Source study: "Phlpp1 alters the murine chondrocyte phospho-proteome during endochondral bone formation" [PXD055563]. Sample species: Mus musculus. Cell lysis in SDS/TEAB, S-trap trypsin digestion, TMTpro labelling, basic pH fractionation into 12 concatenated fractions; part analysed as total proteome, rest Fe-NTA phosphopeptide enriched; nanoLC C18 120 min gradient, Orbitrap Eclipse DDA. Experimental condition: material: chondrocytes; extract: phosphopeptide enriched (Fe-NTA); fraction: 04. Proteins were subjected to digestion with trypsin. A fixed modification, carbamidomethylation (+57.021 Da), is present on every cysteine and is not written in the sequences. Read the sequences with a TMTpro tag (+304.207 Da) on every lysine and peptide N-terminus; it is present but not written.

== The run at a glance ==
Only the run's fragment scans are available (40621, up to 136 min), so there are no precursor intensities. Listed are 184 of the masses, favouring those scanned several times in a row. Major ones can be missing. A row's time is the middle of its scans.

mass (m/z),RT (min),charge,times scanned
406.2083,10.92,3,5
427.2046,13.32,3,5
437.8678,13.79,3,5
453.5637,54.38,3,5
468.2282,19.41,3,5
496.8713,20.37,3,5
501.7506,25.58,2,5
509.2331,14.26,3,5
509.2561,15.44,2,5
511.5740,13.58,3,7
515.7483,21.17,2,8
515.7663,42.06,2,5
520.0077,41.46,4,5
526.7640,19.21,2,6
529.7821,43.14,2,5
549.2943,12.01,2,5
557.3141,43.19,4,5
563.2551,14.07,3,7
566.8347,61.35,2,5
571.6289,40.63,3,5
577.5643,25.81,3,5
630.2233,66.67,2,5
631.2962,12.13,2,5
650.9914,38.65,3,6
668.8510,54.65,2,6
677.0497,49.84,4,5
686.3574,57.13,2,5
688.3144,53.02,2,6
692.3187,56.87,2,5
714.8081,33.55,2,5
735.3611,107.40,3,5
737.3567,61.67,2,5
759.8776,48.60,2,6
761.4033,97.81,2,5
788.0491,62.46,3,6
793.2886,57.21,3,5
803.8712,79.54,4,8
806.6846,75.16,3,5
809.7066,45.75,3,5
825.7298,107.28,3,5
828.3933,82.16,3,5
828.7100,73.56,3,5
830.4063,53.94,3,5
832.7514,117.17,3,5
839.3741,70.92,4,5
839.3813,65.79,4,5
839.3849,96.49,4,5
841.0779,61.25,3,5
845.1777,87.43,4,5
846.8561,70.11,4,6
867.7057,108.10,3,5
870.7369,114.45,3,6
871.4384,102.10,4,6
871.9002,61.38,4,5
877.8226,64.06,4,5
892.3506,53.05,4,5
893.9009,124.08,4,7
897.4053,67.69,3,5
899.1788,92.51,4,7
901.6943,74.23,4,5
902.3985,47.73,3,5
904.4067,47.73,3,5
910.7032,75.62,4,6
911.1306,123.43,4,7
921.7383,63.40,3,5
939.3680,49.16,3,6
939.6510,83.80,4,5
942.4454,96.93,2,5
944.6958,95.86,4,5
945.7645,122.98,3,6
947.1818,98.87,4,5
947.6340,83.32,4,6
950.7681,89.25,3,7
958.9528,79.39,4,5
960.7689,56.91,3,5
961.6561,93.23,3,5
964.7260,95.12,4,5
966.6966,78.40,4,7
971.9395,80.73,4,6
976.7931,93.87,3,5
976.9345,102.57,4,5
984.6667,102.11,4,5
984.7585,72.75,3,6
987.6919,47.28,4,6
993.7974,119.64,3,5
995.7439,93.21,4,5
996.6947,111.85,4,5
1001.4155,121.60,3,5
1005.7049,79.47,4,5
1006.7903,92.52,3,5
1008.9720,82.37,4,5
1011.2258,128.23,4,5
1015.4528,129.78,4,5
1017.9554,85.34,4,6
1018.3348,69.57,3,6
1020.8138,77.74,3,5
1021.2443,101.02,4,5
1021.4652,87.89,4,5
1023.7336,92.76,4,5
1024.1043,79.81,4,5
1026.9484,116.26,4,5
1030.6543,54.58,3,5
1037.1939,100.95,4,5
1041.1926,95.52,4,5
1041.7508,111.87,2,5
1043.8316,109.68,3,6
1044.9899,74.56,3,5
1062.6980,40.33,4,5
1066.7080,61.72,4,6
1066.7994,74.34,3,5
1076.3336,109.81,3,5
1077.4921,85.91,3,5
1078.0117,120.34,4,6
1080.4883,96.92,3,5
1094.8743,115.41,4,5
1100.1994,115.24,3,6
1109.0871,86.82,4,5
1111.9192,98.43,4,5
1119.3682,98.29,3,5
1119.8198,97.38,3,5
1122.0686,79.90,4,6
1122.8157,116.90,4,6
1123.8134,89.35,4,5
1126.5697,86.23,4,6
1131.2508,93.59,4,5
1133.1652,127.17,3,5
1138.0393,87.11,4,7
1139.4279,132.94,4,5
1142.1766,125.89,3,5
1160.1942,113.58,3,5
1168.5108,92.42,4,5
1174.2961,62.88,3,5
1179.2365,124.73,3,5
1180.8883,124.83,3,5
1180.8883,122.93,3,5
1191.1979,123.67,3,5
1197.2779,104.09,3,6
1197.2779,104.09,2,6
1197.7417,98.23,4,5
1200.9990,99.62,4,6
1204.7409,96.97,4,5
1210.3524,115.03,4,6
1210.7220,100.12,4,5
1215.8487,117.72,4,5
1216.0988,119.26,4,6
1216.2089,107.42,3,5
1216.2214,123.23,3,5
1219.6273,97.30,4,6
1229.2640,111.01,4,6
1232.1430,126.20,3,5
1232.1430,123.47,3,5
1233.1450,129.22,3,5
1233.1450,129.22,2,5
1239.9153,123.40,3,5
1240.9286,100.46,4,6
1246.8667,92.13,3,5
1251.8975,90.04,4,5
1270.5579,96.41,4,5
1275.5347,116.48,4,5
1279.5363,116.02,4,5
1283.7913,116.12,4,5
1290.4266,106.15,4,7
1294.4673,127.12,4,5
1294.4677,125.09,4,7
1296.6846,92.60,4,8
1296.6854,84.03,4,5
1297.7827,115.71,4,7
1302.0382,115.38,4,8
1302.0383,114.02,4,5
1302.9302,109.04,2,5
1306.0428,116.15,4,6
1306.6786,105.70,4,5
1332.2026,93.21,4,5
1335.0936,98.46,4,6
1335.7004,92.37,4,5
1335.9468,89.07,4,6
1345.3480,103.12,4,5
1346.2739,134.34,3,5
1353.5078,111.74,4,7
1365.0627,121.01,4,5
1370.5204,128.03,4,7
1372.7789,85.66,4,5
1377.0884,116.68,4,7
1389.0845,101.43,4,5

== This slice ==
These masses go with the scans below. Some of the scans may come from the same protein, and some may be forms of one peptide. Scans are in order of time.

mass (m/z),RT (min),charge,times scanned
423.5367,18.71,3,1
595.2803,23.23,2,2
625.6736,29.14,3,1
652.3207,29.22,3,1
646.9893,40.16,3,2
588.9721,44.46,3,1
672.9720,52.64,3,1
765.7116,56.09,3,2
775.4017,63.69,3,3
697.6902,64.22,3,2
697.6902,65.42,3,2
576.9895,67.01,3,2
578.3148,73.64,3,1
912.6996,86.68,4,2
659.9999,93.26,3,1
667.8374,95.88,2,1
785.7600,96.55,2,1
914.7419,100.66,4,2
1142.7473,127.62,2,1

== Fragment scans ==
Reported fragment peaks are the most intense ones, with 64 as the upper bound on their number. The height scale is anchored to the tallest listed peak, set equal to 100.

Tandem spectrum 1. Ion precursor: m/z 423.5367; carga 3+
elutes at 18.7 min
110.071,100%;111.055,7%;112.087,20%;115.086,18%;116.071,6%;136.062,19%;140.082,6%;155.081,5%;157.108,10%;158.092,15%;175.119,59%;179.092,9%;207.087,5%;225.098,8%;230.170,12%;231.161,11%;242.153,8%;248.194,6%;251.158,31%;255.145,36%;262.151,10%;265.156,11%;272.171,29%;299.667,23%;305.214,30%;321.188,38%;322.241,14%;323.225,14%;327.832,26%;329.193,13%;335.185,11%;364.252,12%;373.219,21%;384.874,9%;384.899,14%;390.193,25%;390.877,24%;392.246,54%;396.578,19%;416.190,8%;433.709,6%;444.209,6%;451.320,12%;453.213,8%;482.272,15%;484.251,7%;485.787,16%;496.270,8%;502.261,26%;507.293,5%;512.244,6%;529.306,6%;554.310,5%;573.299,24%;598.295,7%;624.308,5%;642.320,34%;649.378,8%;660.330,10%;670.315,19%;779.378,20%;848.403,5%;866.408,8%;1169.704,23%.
Top hit: SHS(+79.97)AETPR (prob. 99%)
Source protein: ADAMTS-like protein 4 (Adamtsl4, Q80T21)
Interpreted peaks: {"110.071": "immonium H", "112.087": "immonium R-NH3", "157.108": "y1-H2O", "158.092": "y1-NH3", "175.119": "y1", "255.145": "y2-NH3", "265.156": "b2²⁺", "272.171": "y2", "299.667": "b3-H3PO4²⁺", "305.214": "whole tag", "335.185": "b4-H3PO4²⁺", "364.252": "a1", "373.219": "y3", "390.193": "y7-H3PO4²⁺", "390.877": "p-H3PO4³⁺", "392.246": "b1", "484.251": "y4-H2O", "502.261": "y4", "529.306": "b2", "573.299": "y5", "642.320": "y6-H3PO4", "779.378": "y7-H3PO4"}

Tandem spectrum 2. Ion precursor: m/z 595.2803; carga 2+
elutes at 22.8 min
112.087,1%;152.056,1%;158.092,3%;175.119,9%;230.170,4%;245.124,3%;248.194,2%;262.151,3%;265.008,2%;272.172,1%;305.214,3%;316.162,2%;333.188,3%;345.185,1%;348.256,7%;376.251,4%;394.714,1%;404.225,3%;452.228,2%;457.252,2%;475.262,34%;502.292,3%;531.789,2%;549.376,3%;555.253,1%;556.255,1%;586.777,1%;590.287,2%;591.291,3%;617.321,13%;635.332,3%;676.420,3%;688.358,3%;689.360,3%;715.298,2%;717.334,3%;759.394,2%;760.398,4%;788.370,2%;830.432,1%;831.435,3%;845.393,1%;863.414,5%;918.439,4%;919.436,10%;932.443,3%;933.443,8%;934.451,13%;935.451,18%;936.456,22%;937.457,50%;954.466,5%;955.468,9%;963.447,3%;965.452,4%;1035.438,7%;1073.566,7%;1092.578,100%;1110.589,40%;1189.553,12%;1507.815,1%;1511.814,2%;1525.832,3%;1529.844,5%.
Top hit: AGS(+79.97)DAAASR (prob. 99%)
Source protein: Large ribosomal subunit protein eL6 (Rpl6, P47911)
Interpreted peaks: {"112.087": "immonium R-NH3", "158.092": "y1-NH3", "175.119": "y1", "245.124": "y2-NH3", "262.151": "y2", "305.214": "whole tag", "316.162": "y3-NH3", "333.188": "y3", "348.256": "a1", "376.251": "b1", "404.225": "y4", "457.252": "y5-H2O", "475.262": "y5", "502.292": "b3-H3PO4", "590.287": "y6", "617.321": "b4-H3PO4", "688.358": "b5-H3PO4", "715.298": "b4", "759.394": "b6-H3PO4", "830.432": "b7-H3PO4", "1189.553": "p"}

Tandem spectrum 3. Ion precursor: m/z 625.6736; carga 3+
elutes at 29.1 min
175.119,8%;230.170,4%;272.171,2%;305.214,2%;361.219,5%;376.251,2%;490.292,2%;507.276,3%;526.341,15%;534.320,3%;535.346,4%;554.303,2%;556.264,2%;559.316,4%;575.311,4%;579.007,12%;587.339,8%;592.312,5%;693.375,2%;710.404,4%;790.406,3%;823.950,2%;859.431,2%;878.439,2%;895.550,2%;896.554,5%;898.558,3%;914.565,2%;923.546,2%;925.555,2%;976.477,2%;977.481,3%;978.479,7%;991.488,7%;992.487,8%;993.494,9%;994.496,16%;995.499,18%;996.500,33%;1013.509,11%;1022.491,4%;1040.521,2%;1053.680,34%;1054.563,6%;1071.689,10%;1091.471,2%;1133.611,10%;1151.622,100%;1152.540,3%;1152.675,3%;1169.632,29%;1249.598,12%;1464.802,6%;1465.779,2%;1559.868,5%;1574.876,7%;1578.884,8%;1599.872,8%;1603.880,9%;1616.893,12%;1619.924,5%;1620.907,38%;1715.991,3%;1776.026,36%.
Top hit: KAGSDAAAS(+79.97)RPR (prob. 90%)
Source protein: Large ribosomal subunit protein eL6 (Rpl6, P47911)
Interpreted peaks: {"175.119": "y1", "272.171": "y2", "305.214": "whole tag", "534.320": "b5²⁺", "710.404": "y7-H3PO4", "1040.521": "y11-H3PO4"}

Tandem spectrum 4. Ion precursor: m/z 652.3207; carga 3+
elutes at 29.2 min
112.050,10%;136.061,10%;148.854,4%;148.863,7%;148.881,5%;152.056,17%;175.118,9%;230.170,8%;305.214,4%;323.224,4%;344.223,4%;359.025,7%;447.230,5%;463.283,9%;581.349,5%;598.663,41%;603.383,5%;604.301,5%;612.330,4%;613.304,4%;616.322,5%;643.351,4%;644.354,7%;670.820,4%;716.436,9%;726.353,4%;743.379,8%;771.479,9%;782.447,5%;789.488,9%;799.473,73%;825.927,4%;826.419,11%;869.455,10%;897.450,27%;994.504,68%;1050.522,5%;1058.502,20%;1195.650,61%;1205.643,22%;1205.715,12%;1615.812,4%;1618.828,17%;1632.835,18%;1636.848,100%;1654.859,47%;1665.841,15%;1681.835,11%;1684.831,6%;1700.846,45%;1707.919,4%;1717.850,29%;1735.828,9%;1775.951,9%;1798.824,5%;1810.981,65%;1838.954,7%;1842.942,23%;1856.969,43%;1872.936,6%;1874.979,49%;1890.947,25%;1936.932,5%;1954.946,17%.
Top hit: SAPRT(+79.97)PAM(+15.99)QPAGSAGR (prob. 99%)
Source protein: a variant or close relative of Cordon-bleu protein-like 1 (Cobll1, Q3UMF0)
Interpreted peaks: {"175.118": "y1", "305.214": "whole tag", "447.230": "y5", "463.283": "b2", "670.820": "b9²⁺", "716.436": "b4", "726.353": "y8-NH3", "743.379": "y8", "799.473": "b5-H3PO4", "826.419": "y9-CH4SO", "869.455": "a5", "897.450": "b5", "994.504": "b6", "1058.502": "y11", "1954.946": "p"}

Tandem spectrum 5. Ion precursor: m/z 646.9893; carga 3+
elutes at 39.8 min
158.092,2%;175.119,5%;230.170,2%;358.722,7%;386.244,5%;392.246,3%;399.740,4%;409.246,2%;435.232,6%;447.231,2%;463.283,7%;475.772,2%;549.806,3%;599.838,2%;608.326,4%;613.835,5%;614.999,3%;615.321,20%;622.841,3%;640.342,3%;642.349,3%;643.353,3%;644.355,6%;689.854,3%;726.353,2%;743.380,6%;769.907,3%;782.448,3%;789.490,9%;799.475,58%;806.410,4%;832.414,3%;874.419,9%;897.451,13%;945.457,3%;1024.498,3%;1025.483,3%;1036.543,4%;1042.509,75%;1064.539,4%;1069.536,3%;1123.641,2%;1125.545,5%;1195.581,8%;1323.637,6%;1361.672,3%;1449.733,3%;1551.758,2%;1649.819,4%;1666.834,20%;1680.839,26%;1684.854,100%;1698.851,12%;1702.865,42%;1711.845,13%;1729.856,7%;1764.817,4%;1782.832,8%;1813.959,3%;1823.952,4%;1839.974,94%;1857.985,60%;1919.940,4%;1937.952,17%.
Relative to scan 4, the neutral mass is about 15.99 Da lighter. The peaks in common include scan 4's b2, b5, y1, y5 and y8. Shifted by that mass: scan 4's y11 to 1042.509.
Top hit: SAPRT(+79.97)PAMQPAGSAGR (prob. 99%)
Source protein: a variant or close relative of Cordon-bleu protein-like 1 (Cobll1, Q3UMF0)
Interpreted peaks: {"158.092": "y1-NH3", "175.119": "y1", "358.722": "b4²⁺", "392.246": "b1", "447.231": "y5", "463.283": "b2", "549.806": "b8-H3PO4²⁺", "613.835": "b9-H3PO4²⁺", "615.321": "y7", "689.854": "y14-H3PO4²⁺", "726.353": "y8-NH3", "743.380": "y8", "769.907": "b13-H3PO4²⁺", "799.475": "b5-H3PO4", "874.419": "y9", "897.451": "b5", "945.457": "y10", "1024.498": "y11-H2O", "1025.483": "y11-NH3", "1042.509": "y11", "1125.545": "y12-H3PO4", "1449.733": "y15-H3PO4"}

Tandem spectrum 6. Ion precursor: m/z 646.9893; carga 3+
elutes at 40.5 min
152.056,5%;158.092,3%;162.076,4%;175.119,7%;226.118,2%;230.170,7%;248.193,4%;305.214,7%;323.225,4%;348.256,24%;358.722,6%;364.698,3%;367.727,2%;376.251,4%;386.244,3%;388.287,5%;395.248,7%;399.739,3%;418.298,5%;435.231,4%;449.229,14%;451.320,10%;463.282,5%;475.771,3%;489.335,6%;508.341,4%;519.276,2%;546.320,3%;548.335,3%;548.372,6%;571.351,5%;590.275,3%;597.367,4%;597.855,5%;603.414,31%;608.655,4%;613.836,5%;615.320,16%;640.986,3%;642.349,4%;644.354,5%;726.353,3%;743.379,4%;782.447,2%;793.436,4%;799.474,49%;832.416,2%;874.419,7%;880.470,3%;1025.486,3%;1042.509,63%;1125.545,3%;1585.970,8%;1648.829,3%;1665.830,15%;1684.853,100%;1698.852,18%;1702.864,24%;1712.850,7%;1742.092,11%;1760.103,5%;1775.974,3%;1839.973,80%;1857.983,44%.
The same precursor as scan 5. The peaks in common include that scan's b2, b4²⁺, y1, y7, y8, y9 and y11.
Top hit: SAPRT(+79.97)PAMQPAGSAGR (prob. 90%)
Source protein: a variant or close relative of Cordon-bleu protein-like 1 (Cobll1, Q3UMF0)
Interpreted peaks: {"158.092": "y1-NH3", "175.119": "y1", "226.118": "int PAG", "305.214": "whole tag", "358.722": "b4²⁺", "449.229": "b5²⁺", "463.282": "b2", "590.275": "b8-NH3²⁺", "613.836": "b9-H3PO4²⁺", "615.320": "y7", "640.986": "p-H2O³⁺", "726.353": "y8-NH3", "743.379": "y8", "799.474": "b5-H3PO4", "874.419": "y9", "1025.486": "y11-NH3", "1042.509": "y11", "1125.545": "y12-H3PO4"}

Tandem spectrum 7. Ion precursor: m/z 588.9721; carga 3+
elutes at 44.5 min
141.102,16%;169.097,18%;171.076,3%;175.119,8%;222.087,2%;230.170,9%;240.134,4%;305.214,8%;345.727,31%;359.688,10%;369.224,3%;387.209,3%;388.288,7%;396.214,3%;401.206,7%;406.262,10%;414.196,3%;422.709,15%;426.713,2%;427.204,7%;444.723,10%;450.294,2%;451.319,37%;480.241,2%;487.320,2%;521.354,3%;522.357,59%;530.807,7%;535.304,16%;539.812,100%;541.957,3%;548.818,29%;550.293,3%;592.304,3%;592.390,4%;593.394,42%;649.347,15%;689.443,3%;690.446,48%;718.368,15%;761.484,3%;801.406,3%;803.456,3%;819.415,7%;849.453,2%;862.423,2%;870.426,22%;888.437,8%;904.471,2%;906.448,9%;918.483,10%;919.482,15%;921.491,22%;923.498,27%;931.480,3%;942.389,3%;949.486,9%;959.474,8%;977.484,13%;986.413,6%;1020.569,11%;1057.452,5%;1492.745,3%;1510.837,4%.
Top hit: TENS(+79.97)TSAPAAK (prob. 98%)
Source protein: Histone H1.0 (H1-0, P10922)
Interpreted peaks: {"141.102": "int AP-CO", "169.097": "int AP", "240.134": "int APA", "305.214": "whole tag", "345.727": "y4²⁺", "406.262": "b1", "451.319": "y1", "522.357": "y2", "535.304": "b2", "593.394": "y3", "649.347": "b3", "690.446": "y4", "718.368": "b4-H3PO4", "761.484": "y5", "819.415": "b5-H3PO4", "906.448": "b6-H3PO4", "977.484": "b7-H3PO4", "986.413": "b6-H2O", "1057.452": "b7-H2O"}

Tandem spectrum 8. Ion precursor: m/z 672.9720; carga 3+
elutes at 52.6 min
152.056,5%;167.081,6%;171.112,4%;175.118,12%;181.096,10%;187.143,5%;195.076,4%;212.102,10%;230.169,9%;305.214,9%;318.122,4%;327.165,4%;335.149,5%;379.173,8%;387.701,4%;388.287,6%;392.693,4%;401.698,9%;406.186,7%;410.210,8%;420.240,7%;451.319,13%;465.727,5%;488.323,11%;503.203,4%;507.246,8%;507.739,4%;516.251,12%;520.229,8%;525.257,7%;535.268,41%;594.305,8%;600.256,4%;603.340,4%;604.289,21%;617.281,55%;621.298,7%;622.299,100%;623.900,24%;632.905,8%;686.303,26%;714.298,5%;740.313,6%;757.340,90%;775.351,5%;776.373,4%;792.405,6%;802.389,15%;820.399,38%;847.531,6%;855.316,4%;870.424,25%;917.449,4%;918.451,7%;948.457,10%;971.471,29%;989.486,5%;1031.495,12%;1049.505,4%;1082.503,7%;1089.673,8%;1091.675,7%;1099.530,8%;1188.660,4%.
Top hit: DDSPTQTLAS(+79.97)PNACR (prob. 99%)
Source protein: TBC1 domain family member 15 (Tbc1d15, Q9CXF4)
Interpreted peaks: {"175.118": "y1", "212.102": "int PN", "305.214": "whole tag", "318.122": "y2-NH3", "327.165": "int PTQ", "335.149": "y2", "379.173": "y7-H3PO4²⁺", "406.186": "y3", "420.240": "b1", "503.203": "y4-NH3", "520.229": "y4", "535.268": "b2", "594.305": "a3", "600.256": "y5-NH3", "604.289": "b3-H2O", "617.281": "y5", "622.299": "b3", "686.303": "y6-H3PO4", "757.340": "y7-H3PO4", "792.405": "a5", "802.389": "b5-H2O", "820.399": "b5", "855.316": "y7", "870.424": "y8-H3PO4", "948.457": "b6", "971.471": "y9-H3PO4", "1031.495": "b7-H2O", "1049.505": "b7", "1099.530": "y10-H3PO4"}

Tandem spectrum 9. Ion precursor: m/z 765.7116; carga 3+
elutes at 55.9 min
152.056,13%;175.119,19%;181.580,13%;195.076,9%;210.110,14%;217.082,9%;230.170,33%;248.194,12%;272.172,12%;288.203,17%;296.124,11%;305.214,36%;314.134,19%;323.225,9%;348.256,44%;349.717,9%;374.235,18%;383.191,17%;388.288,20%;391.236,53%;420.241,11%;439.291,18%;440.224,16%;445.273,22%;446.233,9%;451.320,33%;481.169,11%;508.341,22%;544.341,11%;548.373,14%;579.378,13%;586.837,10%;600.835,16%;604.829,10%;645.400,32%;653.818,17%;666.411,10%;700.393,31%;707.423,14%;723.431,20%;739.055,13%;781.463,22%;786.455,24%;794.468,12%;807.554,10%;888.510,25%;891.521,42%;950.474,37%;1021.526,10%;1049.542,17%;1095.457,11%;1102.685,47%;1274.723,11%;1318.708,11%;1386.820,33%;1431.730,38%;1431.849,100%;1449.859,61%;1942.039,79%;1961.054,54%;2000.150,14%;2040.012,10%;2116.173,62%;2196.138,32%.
Top hit: S(+79.97)APRT(+79.97)PAMQPAGSAGK (prob. 99%)
Source protein: Cordon-bleu protein-like 1 (Cobll1, Q3UMF0)
Interpreted peaks: {"305.214": "whole tag", "349.717": "b4-H3PO4²⁺", "440.224": "b5-H3PO4²⁺", "445.273": "b2-H3PO4", "451.320": "y1", "508.341": "y2", "579.378": "y3", "653.818": "b9-H3PO4²⁺", "666.411": "y4", "723.431": "y5", "794.468": "y6", "891.521": "y7", "1318.708": "y11"}

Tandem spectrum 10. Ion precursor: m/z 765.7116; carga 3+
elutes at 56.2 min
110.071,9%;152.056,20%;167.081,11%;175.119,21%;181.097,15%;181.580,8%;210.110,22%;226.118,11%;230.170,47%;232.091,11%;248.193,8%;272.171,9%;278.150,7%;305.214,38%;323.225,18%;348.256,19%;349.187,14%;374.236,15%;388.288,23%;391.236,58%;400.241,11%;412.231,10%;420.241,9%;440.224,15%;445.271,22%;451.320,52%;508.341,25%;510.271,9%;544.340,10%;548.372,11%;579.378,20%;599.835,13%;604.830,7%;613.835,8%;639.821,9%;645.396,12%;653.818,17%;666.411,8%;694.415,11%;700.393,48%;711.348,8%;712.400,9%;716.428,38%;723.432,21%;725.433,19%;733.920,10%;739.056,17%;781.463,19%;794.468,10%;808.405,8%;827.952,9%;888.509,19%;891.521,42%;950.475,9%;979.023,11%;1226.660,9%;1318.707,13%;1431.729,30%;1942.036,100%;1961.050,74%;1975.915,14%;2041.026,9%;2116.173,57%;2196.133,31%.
The same precursor as scan 9 and at about the same time. The peaks in common include that scan's y1, y2, y3, y4, y5, y6, y7 and y11.
Top hit: S(+79.97)APRT(+79.97)PAMQPAGSAGK (prob. 99%)
Source protein: Cordon-bleu protein-like 1 (Cobll1, Q3UMF0)
Interpreted peaks: {"305.214": "whole tag", "440.224": "b5-H3PO4²⁺", "445.271": "b2-H3PO4", "451.320": "y1", "508.341": "y2", "579.378": "y3", "653.818": "b9-H3PO4²⁺", "666.411": "y4", "723.432": "y5", "794.468": "y6", "827.952": "y14-H3PO4²⁺", "891.521": "y7", "1318.707": "y11"}

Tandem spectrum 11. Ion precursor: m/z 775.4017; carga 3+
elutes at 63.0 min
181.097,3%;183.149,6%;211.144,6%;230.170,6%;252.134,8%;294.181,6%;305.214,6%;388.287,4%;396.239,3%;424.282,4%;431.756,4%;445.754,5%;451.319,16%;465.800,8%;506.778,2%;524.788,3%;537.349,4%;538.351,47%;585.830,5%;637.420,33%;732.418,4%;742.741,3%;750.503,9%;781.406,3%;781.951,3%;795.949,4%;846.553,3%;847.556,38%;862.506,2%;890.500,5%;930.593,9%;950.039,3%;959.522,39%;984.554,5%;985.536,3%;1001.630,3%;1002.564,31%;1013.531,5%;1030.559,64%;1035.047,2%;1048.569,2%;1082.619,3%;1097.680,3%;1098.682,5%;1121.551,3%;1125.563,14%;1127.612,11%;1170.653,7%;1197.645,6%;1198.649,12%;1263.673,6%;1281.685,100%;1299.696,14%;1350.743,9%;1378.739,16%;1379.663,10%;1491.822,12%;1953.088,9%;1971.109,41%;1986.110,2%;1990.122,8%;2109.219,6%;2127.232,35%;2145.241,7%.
Top hit: REQTAS(+79.97)APAT(+79.97)PLVSK (prob. 99%)
Source protein: Cordon-bleu protein-like 1 (Cobll1, Q3UMF0)
Interpreted peaks: {"183.149": "int PL-CO", "211.144": "int PL", "305.214": "whole tag", "424.282": "y5²⁺", "445.754": "b5²⁺", "451.319": "y1", "465.800": "y6-H3PO4²⁺", "538.351": "y2", "637.420": "y3", "742.741": "p-H3PO4³⁺", "750.503": "y4", "847.556": "y5", "862.506": "a5", "890.500": "b5", "930.593": "y6-H3PO4", "959.522": "b6-H3PO4", "1001.630": "y7-H3PO4", "1030.559": "b7-H3PO4", "1098.682": "y8-H3PO4", "1127.612": "b8-H3PO4", "1198.649": "b9-H3PO4", "1379.663": "b10-H3PO4"}

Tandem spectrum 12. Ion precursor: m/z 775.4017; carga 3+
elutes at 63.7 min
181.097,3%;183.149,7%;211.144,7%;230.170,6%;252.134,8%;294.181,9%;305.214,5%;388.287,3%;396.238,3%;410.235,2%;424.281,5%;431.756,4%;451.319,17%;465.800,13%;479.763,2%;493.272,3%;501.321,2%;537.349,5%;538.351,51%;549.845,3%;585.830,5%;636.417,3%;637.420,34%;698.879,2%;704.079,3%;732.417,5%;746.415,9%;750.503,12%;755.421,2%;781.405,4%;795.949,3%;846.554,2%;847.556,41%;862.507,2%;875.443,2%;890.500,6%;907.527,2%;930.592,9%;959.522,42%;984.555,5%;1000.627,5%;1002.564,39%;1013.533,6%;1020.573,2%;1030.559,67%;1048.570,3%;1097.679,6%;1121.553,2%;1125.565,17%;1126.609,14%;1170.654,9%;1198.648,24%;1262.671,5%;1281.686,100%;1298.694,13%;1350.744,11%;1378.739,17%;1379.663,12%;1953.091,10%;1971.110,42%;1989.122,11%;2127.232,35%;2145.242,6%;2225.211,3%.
The same precursor as scan 11. The peaks in common include that scan's b5, y1, y2, y3, y4, y5 and y5²⁺.
Top hit: REQTAS(+79.97)APAT(+79.97)PLVSK (prob. 99%)
Source protein: Cordon-bleu protein-like 1 (Cobll1, Q3UMF0)
Interpreted peaks: {"183.149": "int PL-CO", "211.144": "int PL", "305.214": "whole tag", "410.235": "b4²⁺", "424.281": "y5²⁺", "451.319": "y1", "465.800": "y6-H3PO4²⁺", "501.321": "y7-H3PO4²⁺", "538.351": "y2", "549.845": "y8-H3PO4²⁺", "637.420": "y3", "750.503": "y4", "847.556": "y5", "862.507": "a5", "890.500": "b5", "930.592": "y6-H3PO4", "959.522": "b6-H3PO4", "1030.559": "b7-H3PO4", "1198.648": "b9-H3PO4", "1379.663": "b10-H3PO4"}

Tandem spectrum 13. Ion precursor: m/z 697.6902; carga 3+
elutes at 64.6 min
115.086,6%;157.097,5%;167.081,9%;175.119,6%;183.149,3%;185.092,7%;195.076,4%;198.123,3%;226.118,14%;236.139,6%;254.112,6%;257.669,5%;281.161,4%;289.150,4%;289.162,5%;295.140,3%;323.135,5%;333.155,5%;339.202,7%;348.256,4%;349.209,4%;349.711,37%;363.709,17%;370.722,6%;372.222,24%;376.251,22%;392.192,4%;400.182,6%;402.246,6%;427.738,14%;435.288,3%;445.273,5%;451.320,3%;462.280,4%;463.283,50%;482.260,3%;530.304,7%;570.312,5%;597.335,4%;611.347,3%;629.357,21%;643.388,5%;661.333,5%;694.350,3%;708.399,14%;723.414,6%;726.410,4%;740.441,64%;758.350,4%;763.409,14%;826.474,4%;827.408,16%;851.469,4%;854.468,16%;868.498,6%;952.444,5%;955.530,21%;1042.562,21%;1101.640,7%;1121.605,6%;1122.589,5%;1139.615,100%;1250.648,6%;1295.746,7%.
Top hit: ASPS(+79.97)PQPSSQPLQINR (prob. 98%)
Source protein: Echinoderm microtubule-associated protein-like 4 (Eml4, Q3UMY5)
Interpreted peaks: {"157.097": "int SP-CO", "167.081": "int SP-H2O", "175.119": "y1", "185.092": "int SP", "198.123": "int PQ-CO", "226.118": "int PQ", "289.162": "y2", "339.202": "int QPL", "348.256": "a1", "370.722": "y6²⁺", "376.251": "b1", "400.182": "int QPSS", "402.246": "y3", "435.288": "a2", "445.273": "b2-H2O", "463.283": "b2", "530.304": "y4", "570.312": "y10²⁺", "629.357": "b4-H3PO4", "643.388": "y5", "723.414": "y6-NH3", "726.410": "b5-H3PO4", "740.441": "y6", "851.469": "y7-NH3", "854.468": "b6-H3PO4", "868.498": "y7", "952.444": "b6", "955.530": "y8", "1042.562": "y9", "1121.605": "y10-H2O", "1122.589": "y10-NH3", "1139.615": "y10", "1250.648": "y11-NH3"}

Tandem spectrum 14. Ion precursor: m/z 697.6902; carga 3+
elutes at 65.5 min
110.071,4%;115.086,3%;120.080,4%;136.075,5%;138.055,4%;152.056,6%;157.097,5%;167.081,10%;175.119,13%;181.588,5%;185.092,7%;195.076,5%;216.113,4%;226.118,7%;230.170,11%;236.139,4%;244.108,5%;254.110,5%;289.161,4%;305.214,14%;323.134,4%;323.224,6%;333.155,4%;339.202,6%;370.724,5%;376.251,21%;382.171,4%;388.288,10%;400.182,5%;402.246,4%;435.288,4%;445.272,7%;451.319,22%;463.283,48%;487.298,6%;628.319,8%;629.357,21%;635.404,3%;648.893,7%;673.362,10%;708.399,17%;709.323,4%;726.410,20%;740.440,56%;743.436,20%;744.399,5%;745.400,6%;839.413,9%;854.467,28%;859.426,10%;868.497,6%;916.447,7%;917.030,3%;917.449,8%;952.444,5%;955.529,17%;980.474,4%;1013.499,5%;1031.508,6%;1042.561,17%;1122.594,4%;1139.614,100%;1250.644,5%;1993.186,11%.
Same precursor as scan 13. Recurring here: scan 13's y2, y3, y6, y6²⁺, y7, y8, y9 and y10.
Top hit: ASPS(+79.97)PQPSSQPLQINR (prob. 95%)
Source protein: Echinoderm microtubule-associated protein-like 4 (Eml4, Q3UMY5)
Interpreted peaks: {"157.097": "int SP-CO", "167.081": "int SP-H2O", "175.119": "y1", "185.092": "int SP", "226.118": "int PQ", "289.161": "y2", "305.214": "whole tag", "339.202": "int QPL", "370.724": "y6²⁺", "376.251": "b1", "400.182": "int QPSS", "402.246": "y3", "435.288": "a2", "445.272": "b2-H2O", "463.283": "b2", "629.357": "b4-H3PO4", "709.323": "b4-H2O", "726.410": "b5-H3PO4", "740.440": "y6", "854.467": "b6-H3PO4", "868.497": "y7", "952.444": "b6", "955.529": "y8", "1042.561": "y9", "1122.594": "y10-NH3", "1139.614": "y10", "1250.644": "y11-NH3"}

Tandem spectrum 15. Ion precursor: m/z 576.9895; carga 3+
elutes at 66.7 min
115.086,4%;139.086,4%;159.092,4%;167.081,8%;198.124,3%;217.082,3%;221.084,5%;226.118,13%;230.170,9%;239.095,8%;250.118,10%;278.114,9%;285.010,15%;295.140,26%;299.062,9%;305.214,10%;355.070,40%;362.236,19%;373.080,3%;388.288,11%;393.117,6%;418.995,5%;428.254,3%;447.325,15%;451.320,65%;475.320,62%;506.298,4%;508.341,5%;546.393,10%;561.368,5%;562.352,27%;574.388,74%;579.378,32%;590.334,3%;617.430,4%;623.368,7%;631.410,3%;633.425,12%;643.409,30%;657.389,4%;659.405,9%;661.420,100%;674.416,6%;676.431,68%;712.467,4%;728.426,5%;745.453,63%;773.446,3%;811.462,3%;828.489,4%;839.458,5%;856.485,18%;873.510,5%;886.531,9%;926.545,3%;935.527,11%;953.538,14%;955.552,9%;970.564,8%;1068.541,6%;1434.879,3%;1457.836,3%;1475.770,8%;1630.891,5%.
Top hit: GLVSPQS(+79.97)PQK (prob. 99%)
Source protein: B-cell lymphoma 6 protein homolog (Bcl6, P41183)
Interpreted peaks: {"198.124": "int PQ-CO", "226.118": "int PQ", "305.214": "whole tag", "362.236": "b1", "393.117": "int PQS(+79.97)", "447.325": "a2", "451.320": "y1", "475.320": "b2", "546.393": "a3", "561.368": "y2-H2O", "562.352": "y2-NH3", "574.388": "b3", "579.378": "y2", "633.425": "a4", "643.409": "b4-H2O", "659.405": "y3-NH3", "661.420": "b4", "676.431": "y3", "745.453": "y4-H3PO4", "873.510": "y5-H3PO4", "886.531": "b6", "955.552": "b7-H3PO4", "970.564": "y6-H3PO4", "1068.541": "y6"}

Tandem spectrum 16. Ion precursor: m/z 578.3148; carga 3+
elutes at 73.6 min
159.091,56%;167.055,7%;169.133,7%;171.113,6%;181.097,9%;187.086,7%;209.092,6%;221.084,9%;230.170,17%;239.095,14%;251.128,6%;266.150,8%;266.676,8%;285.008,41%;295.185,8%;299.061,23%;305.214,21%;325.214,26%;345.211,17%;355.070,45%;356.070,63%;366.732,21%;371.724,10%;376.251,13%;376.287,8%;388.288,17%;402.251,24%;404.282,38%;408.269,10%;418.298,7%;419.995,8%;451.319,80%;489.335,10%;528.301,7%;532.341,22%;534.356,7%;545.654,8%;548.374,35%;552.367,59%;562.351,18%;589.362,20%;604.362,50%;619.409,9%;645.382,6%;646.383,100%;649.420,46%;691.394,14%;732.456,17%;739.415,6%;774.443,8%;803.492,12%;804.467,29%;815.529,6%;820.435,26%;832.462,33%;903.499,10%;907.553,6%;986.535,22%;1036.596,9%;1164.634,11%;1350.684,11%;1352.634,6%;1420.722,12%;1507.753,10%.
Top hit: VQGGWAT(+79.97)PTK (prob. 99%)
Source protein: Alpha-ketoglutarate-dependent dioxygenase alkB homolog 3 (Alkbh3, Q8K1E6)
Interpreted peaks: {"159.091": "immonium W", "305.214": "whole tag", "325.214": "y3²⁺", "366.732": "y4-H3PO4²⁺", "376.287": "a1", "402.251": "y5-H3PO4²⁺", "404.282": "b1", "451.319": "y1", "532.341": "b2", "534.356": "y2-H2O", "545.654": "p-H3PO4³⁺", "552.367": "y2", "589.362": "b3", "646.383": "b4", "649.420": "y3", "732.456": "y4-H3PO4", "803.492": "y5-H3PO4", "804.467": "a5", "832.462": "b5", "903.499": "b6", "986.535": "b7-H3PO4"}

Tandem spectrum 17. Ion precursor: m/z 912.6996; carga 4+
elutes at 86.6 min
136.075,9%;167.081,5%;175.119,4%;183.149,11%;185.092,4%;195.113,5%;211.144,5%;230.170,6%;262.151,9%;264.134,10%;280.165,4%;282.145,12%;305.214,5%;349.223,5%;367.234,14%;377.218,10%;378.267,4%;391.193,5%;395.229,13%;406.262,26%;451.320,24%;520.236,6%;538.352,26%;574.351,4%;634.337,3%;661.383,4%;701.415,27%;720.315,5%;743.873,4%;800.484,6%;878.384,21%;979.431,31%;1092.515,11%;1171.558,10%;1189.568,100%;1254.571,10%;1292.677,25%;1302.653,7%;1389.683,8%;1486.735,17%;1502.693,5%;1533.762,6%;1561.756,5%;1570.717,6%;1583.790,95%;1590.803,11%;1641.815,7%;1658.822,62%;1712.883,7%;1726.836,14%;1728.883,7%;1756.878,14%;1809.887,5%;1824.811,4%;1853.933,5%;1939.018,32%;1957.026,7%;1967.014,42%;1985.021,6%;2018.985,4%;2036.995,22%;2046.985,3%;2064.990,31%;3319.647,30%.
Top hit: TPASSSETARPSNS(+79.97)PPLPPSLPLTGTAEEESR (prob. 98%)
Source protein: Echinoderm microtubule-associated protein-like 4 (Eml4, Q3UMY5)
Interpreted peaks: {"167.081": "int PS-H2O", "175.119": "y1", "183.149": "int PL-CO", "185.092": "int PS", "195.113": "int PP", "211.144": "int PL", "262.151": "y2", "264.134": "int PPS-H2O", "282.145": "int PPS", "305.214": "whole tag", "378.267": "a1", "391.193": "y3", "395.229": "int LPPS", "406.262": "b1", "520.236": "y4", "574.351": "b3", "661.383": "b4", "720.315": "y6", "743.873": "y14²⁺", "878.384": "y8", "979.431": "y9", "1092.515": "y10", "1171.558": "y11-H2O", "1189.568": "y11", "1292.677": "b10", "1302.653": "y12", "1389.683": "y13", "1486.735": "y14", "1583.790": "y15", "1590.803": "b13", "1756.878": "b15-H3PO4", "1853.933": "b16-H3PO4", "1967.014": "b17-H3PO4", "2036.995": "a17", "2046.985": "b17-H2O", "2064.990": "b17"}

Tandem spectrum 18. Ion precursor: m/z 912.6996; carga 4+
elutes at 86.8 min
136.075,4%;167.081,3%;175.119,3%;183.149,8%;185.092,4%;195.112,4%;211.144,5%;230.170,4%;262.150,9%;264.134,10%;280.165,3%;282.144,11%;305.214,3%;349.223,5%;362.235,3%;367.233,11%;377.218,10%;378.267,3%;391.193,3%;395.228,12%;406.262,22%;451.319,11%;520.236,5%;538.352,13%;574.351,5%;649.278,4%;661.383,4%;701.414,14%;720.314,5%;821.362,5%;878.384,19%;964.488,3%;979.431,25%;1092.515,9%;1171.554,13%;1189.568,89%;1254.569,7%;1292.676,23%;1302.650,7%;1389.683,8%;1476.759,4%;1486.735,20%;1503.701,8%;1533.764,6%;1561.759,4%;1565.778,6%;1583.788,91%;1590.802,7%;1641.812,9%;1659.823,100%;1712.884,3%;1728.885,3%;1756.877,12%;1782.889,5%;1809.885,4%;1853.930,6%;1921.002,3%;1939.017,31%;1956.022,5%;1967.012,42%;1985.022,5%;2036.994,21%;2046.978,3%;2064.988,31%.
Same precursor as scan 17 and at about the same time. The peaks in common include scan 17's y8, y9, y10, y11, y12, y13, y14 and y15.
Top hit: TPASSSETARPSNS(+79.97)PPLPPSLPLTGTAEEESR (prob. 99%)
Source protein: Echinoderm microtubule-associated protein-like 4 (Eml4, Q3UMY5)
Interpreted peaks: {"167.081": "int PS-H2O", "175.119": "y1", "183.149": "int PL-CO", "185.092": "int PS", "195.112": "int PP", "211.144": "int PL", "262.150": "y2", "264.134": "int PPS-H2O", "282.144": "int PPS", "305.214": "whole tag", "378.267": "a1", "391.193": "y3", "395.228": "int LPPS", "406.262": "b1", "520.236": "y4", "574.351": "b3", "649.278": "y5", "661.383": "b4", "720.314": "y6", "821.362": "y7", "878.384": "y8", "964.488": "b7", "979.431": "y9", "1092.515": "y10", "1171.554": "y11-H2O", "1189.568": "y11", "1292.676": "b10", "1302.650": "y12", "1389.683": "y13", "1476.759": "b12", "1486.735": "y14", "1565.778": "y15-H2O", "1583.788": "y15", "1590.802": "b13", "1659.823": "b14-H3PO4", "1756.877": "b15-H3PO4", "1853.930": "b16-H3PO4", "1967.012": "b17-H3PO4", "2036.994": "a17", "2046.978": "b17-H2O", "2064.988": "b17"}

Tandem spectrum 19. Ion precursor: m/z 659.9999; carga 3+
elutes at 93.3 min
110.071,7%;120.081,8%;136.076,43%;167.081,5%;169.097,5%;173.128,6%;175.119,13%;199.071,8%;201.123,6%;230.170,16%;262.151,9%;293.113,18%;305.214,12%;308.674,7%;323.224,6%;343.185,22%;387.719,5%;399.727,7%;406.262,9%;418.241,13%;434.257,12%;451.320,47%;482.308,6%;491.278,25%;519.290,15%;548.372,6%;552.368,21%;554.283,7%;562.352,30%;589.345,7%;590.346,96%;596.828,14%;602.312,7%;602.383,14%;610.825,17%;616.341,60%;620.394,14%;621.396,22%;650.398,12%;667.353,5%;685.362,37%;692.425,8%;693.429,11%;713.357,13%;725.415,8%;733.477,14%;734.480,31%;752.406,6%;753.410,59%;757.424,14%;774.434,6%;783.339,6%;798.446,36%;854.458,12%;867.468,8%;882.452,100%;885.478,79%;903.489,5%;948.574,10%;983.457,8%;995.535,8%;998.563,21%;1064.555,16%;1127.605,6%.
Top hit: EGVYEISLS(+79.97)PTGVSR (prob. 99%)
Source protein: Alpha-ketoglutarate-dependent dioxygenase alkB homolog 3 (Alkbh3, Q8K1E6)
Interpreted peaks: {"136.076": "immonium Y", "173.128": "int IS-CO", "175.119": "y1", "201.123": "int IS", "262.151": "y2", "293.113": "int YE", "305.214": "whole tag", "308.674": "y6²⁺", "343.185": "y7-H3PO4²⁺", "399.727": "y8-H3PO4²⁺", "406.262": "a1", "418.241": "y4", "434.257": "b1", "491.278": "b2", "519.290": "y5", "562.352": "a3", "590.346": "b3", "616.341": "y6", "685.362": "y7-H3PO4", "725.415": "a4", "753.410": "b4", "783.339": "y7", "798.446": "y8-H3PO4", "854.458": "a5", "882.452": "b5", "885.478": "y9-H3PO4", "983.457": "y9", "995.535": "b6", "998.563": "y10-H3PO4", "1064.555": "b7-H2O", "1127.605": "y11-H3PO4"}

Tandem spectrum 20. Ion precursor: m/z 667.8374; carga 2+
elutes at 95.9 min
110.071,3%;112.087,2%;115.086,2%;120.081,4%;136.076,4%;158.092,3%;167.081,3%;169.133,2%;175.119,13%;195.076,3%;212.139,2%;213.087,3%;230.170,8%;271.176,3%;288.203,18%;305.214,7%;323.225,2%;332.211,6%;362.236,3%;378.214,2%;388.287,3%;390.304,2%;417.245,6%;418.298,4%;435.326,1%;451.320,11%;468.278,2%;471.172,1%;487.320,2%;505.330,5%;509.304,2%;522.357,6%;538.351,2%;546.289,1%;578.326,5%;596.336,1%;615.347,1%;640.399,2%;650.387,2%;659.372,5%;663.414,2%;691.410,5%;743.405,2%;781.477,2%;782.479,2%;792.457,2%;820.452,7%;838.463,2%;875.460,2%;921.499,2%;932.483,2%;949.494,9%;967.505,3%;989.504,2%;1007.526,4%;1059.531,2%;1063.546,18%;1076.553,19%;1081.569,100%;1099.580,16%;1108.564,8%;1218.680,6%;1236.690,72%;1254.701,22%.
Top hit: GFS(+79.97)LEELR (prob. 99%)
Source protein: Large ribosomal subunit protein eL13 (Rpl13, P47963)
Interpreted peaks: {"112.087": "immonium R-NH3", "120.081": "immonium F", "158.092": "y1-NH3", "175.119": "y1", "271.176": "y2-NH3", "288.203": "y2", "305.214": "whole tag", "362.236": "b1", "417.245": "y3", "509.304": "b2", "546.289": "y4", "578.326": "b3-H3PO4", "659.372": "y5", "691.410": "b4-H3PO4", "820.452": "b5-H3PO4", "875.460": "y7-H3PO4", "949.494": "b6-H3PO4"}

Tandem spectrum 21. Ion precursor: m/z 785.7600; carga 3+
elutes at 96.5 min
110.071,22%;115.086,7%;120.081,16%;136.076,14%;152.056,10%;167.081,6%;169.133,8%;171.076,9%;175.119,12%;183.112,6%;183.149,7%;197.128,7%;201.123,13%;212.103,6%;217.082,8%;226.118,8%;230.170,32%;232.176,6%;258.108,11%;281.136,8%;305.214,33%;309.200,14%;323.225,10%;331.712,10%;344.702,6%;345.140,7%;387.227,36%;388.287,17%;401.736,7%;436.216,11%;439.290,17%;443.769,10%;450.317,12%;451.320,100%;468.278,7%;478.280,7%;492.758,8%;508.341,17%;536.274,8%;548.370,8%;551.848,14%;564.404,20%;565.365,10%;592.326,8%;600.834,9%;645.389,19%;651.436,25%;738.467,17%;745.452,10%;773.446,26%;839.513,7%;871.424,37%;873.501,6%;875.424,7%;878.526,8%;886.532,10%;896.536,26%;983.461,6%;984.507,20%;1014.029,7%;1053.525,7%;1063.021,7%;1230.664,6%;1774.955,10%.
Top hit: TGS(+79.97)LQLSSTSIGTSSLK (prob. 80%) or T(+79.97)GSLQLSSTSIGTSSLK (prob. 15%)
The doubt is over which residue is modified.
Source protein: Cordon-bleu protein-like 1 (Cobll1, Q3UMF0)
Interpreted peaks for the leading candidate: {"305.214": "whole tag", "451.320": "y1", "564.404": "y2", "645.389": "b4-H3PO4", "651.436": "y3", "738.467": "y4", "773.446": "b5-H3PO4", "839.513": "y5", "871.424": "b5", "878.526": "y6-H2O", "886.532": "b6-H3PO4", "896.536": "y6", "984.507": "b6", "1053.525": "b7-H2O"}

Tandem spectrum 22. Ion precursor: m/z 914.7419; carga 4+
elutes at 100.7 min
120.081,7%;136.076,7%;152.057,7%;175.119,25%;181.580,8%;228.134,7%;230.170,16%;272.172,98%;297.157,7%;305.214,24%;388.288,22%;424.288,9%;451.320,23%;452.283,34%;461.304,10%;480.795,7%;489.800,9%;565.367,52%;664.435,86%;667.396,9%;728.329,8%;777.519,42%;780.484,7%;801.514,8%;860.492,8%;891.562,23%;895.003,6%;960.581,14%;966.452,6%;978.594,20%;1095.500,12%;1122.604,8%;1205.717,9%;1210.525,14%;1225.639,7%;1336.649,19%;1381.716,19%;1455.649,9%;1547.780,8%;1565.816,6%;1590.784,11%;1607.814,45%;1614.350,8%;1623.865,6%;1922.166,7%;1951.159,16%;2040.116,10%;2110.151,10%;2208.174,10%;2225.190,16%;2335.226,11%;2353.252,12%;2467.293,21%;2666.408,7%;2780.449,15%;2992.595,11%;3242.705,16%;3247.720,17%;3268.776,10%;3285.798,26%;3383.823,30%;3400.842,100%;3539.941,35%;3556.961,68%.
Top hit: FIVLNSLNQNAKPEGSEQAELGRLS(+79.97)PR (prob. 98%)
Source protein: B-cell lymphoma 6 protein homolog (Bcl6, P41183)
Interpreted peaks: {"120.081": "immonium F", "175.119": "y1", "228.134": "int LN", "272.172": "y2", "305.214": "whole tag", "424.288": "a1", "452.283": "b1", "565.367": "b2", "664.435": "b3", "667.396": "y6-H3PO4", "777.519": "b4", "780.484": "y7-H3PO4", "891.562": "b5", "960.581": "b6-H2O", "978.594": "b6", "1205.717": "b8", "1381.716": "y13-H3PO4", "1607.814": "y15-H3PO4", "1951.159": "b12", "2040.116": "y16-H3PO4", "2225.190": "y18-H3PO4", "2353.252": "y19-H3PO4", "2467.293": "y20-H3PO4"}

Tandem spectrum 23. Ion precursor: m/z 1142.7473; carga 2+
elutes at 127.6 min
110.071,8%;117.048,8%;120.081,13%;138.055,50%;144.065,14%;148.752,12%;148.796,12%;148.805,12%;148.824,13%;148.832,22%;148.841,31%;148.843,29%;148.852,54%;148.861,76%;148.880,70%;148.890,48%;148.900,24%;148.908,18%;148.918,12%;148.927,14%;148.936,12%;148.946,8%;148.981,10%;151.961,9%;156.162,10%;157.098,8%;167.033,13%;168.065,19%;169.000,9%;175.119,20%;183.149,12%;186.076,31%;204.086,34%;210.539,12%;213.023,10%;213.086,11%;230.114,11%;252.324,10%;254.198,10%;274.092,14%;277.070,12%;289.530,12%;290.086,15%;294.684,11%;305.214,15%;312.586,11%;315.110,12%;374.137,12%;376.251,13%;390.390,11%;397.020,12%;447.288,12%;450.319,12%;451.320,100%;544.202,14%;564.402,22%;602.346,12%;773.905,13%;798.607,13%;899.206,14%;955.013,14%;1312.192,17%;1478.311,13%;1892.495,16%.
Top hit: no reliable match

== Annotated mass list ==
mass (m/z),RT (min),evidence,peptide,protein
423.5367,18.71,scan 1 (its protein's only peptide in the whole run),SHS(+79.97)AETPR,Adamtsl4 (rests on one peptide)
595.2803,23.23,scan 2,AGS(+79.97)DAAASR,Rpl6
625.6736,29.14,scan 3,KAGSDAAAS(+79.97)RPR,Rpl6
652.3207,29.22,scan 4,SAPRT(+79.97)PAM(+15.99)QPAGSAGR,a variant or close relative of Cobll1
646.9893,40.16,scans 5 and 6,SAPRT(+79.97)PAMQPAGSAGR,a variant or close relative of Cobll1
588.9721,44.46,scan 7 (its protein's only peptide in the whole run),TENS(+79.97)TSAPAAK,H1-0 (rests on one peptide)
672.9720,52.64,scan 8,DDSPTQTLAS(+79.97)PNACR,Tbc1d15
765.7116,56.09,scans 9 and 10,S(+79.97)APRT(+79.97)PAMQPAGSAGK,Cobll1
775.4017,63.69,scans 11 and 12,REQTAS(+79.97)APAT(+79.97)PLVSK,Cobll1
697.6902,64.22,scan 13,ASPS(+79.97)PQPSSQPLQINR,Eml4
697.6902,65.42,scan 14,ASPS(+79.97)PQPSSQPLQINR,Eml4
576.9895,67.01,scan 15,GLVSPQS(+79.97)PQK,Bcl6
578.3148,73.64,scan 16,VQGGWAT(+79.97)PTK,Alkbh3
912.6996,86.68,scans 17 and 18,TPASSSETARPSNS(+79.97)PPLPPSLPLTGTAEEESR,Eml4
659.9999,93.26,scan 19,EGVYEISLS(+79.97)PTGVSR,Alkbh3
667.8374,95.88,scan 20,GFS(+79.97)LEELR,Rpl13
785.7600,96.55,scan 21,TGS(+79.97)LQLSSTSIGTSSLK (site uncertain),Cobll1
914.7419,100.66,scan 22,FIVLNSLNQNAKPEGSEQAELGRLS(+79.97)PR,Bcl6
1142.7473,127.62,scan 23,unassigned,-

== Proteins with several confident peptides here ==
- Scans 2 and 3: 2 peptides of Large ribosomal subunit protein eL6 (Rpl6, P47911). These scans cover residues 18-29 of its 296 residues.
- Scans 4, 5, 6, 9, 10, 11, 12 and 21: 4 peptides of Cordon-bleu protein-like 1 (Cobll1, Q3UMF0) or of its close relatives.
- Scans 13, 14, 17 and 18: 2 peptides of Echinoderm microtubule-associated protein-like 4 (Eml4, Q3UMY5). These scans cover residues 143-158 and 895-926 of its 988 residues.
- Scans 15 and 22: 2 peptides of B-cell lymphoma 6 protein homolog (Bcl6, P41183). These scans cover residues 328-337 and 381-407 of its 707 residues.
- Scans 16 and 19: 2 peptides of Alpha-ketoglutarate-dependent dioxygenase alkB homolog 3 (Alkbh3, Q8K1E6). These scans cover residues 10-19 and 75-89 of its 286 residues.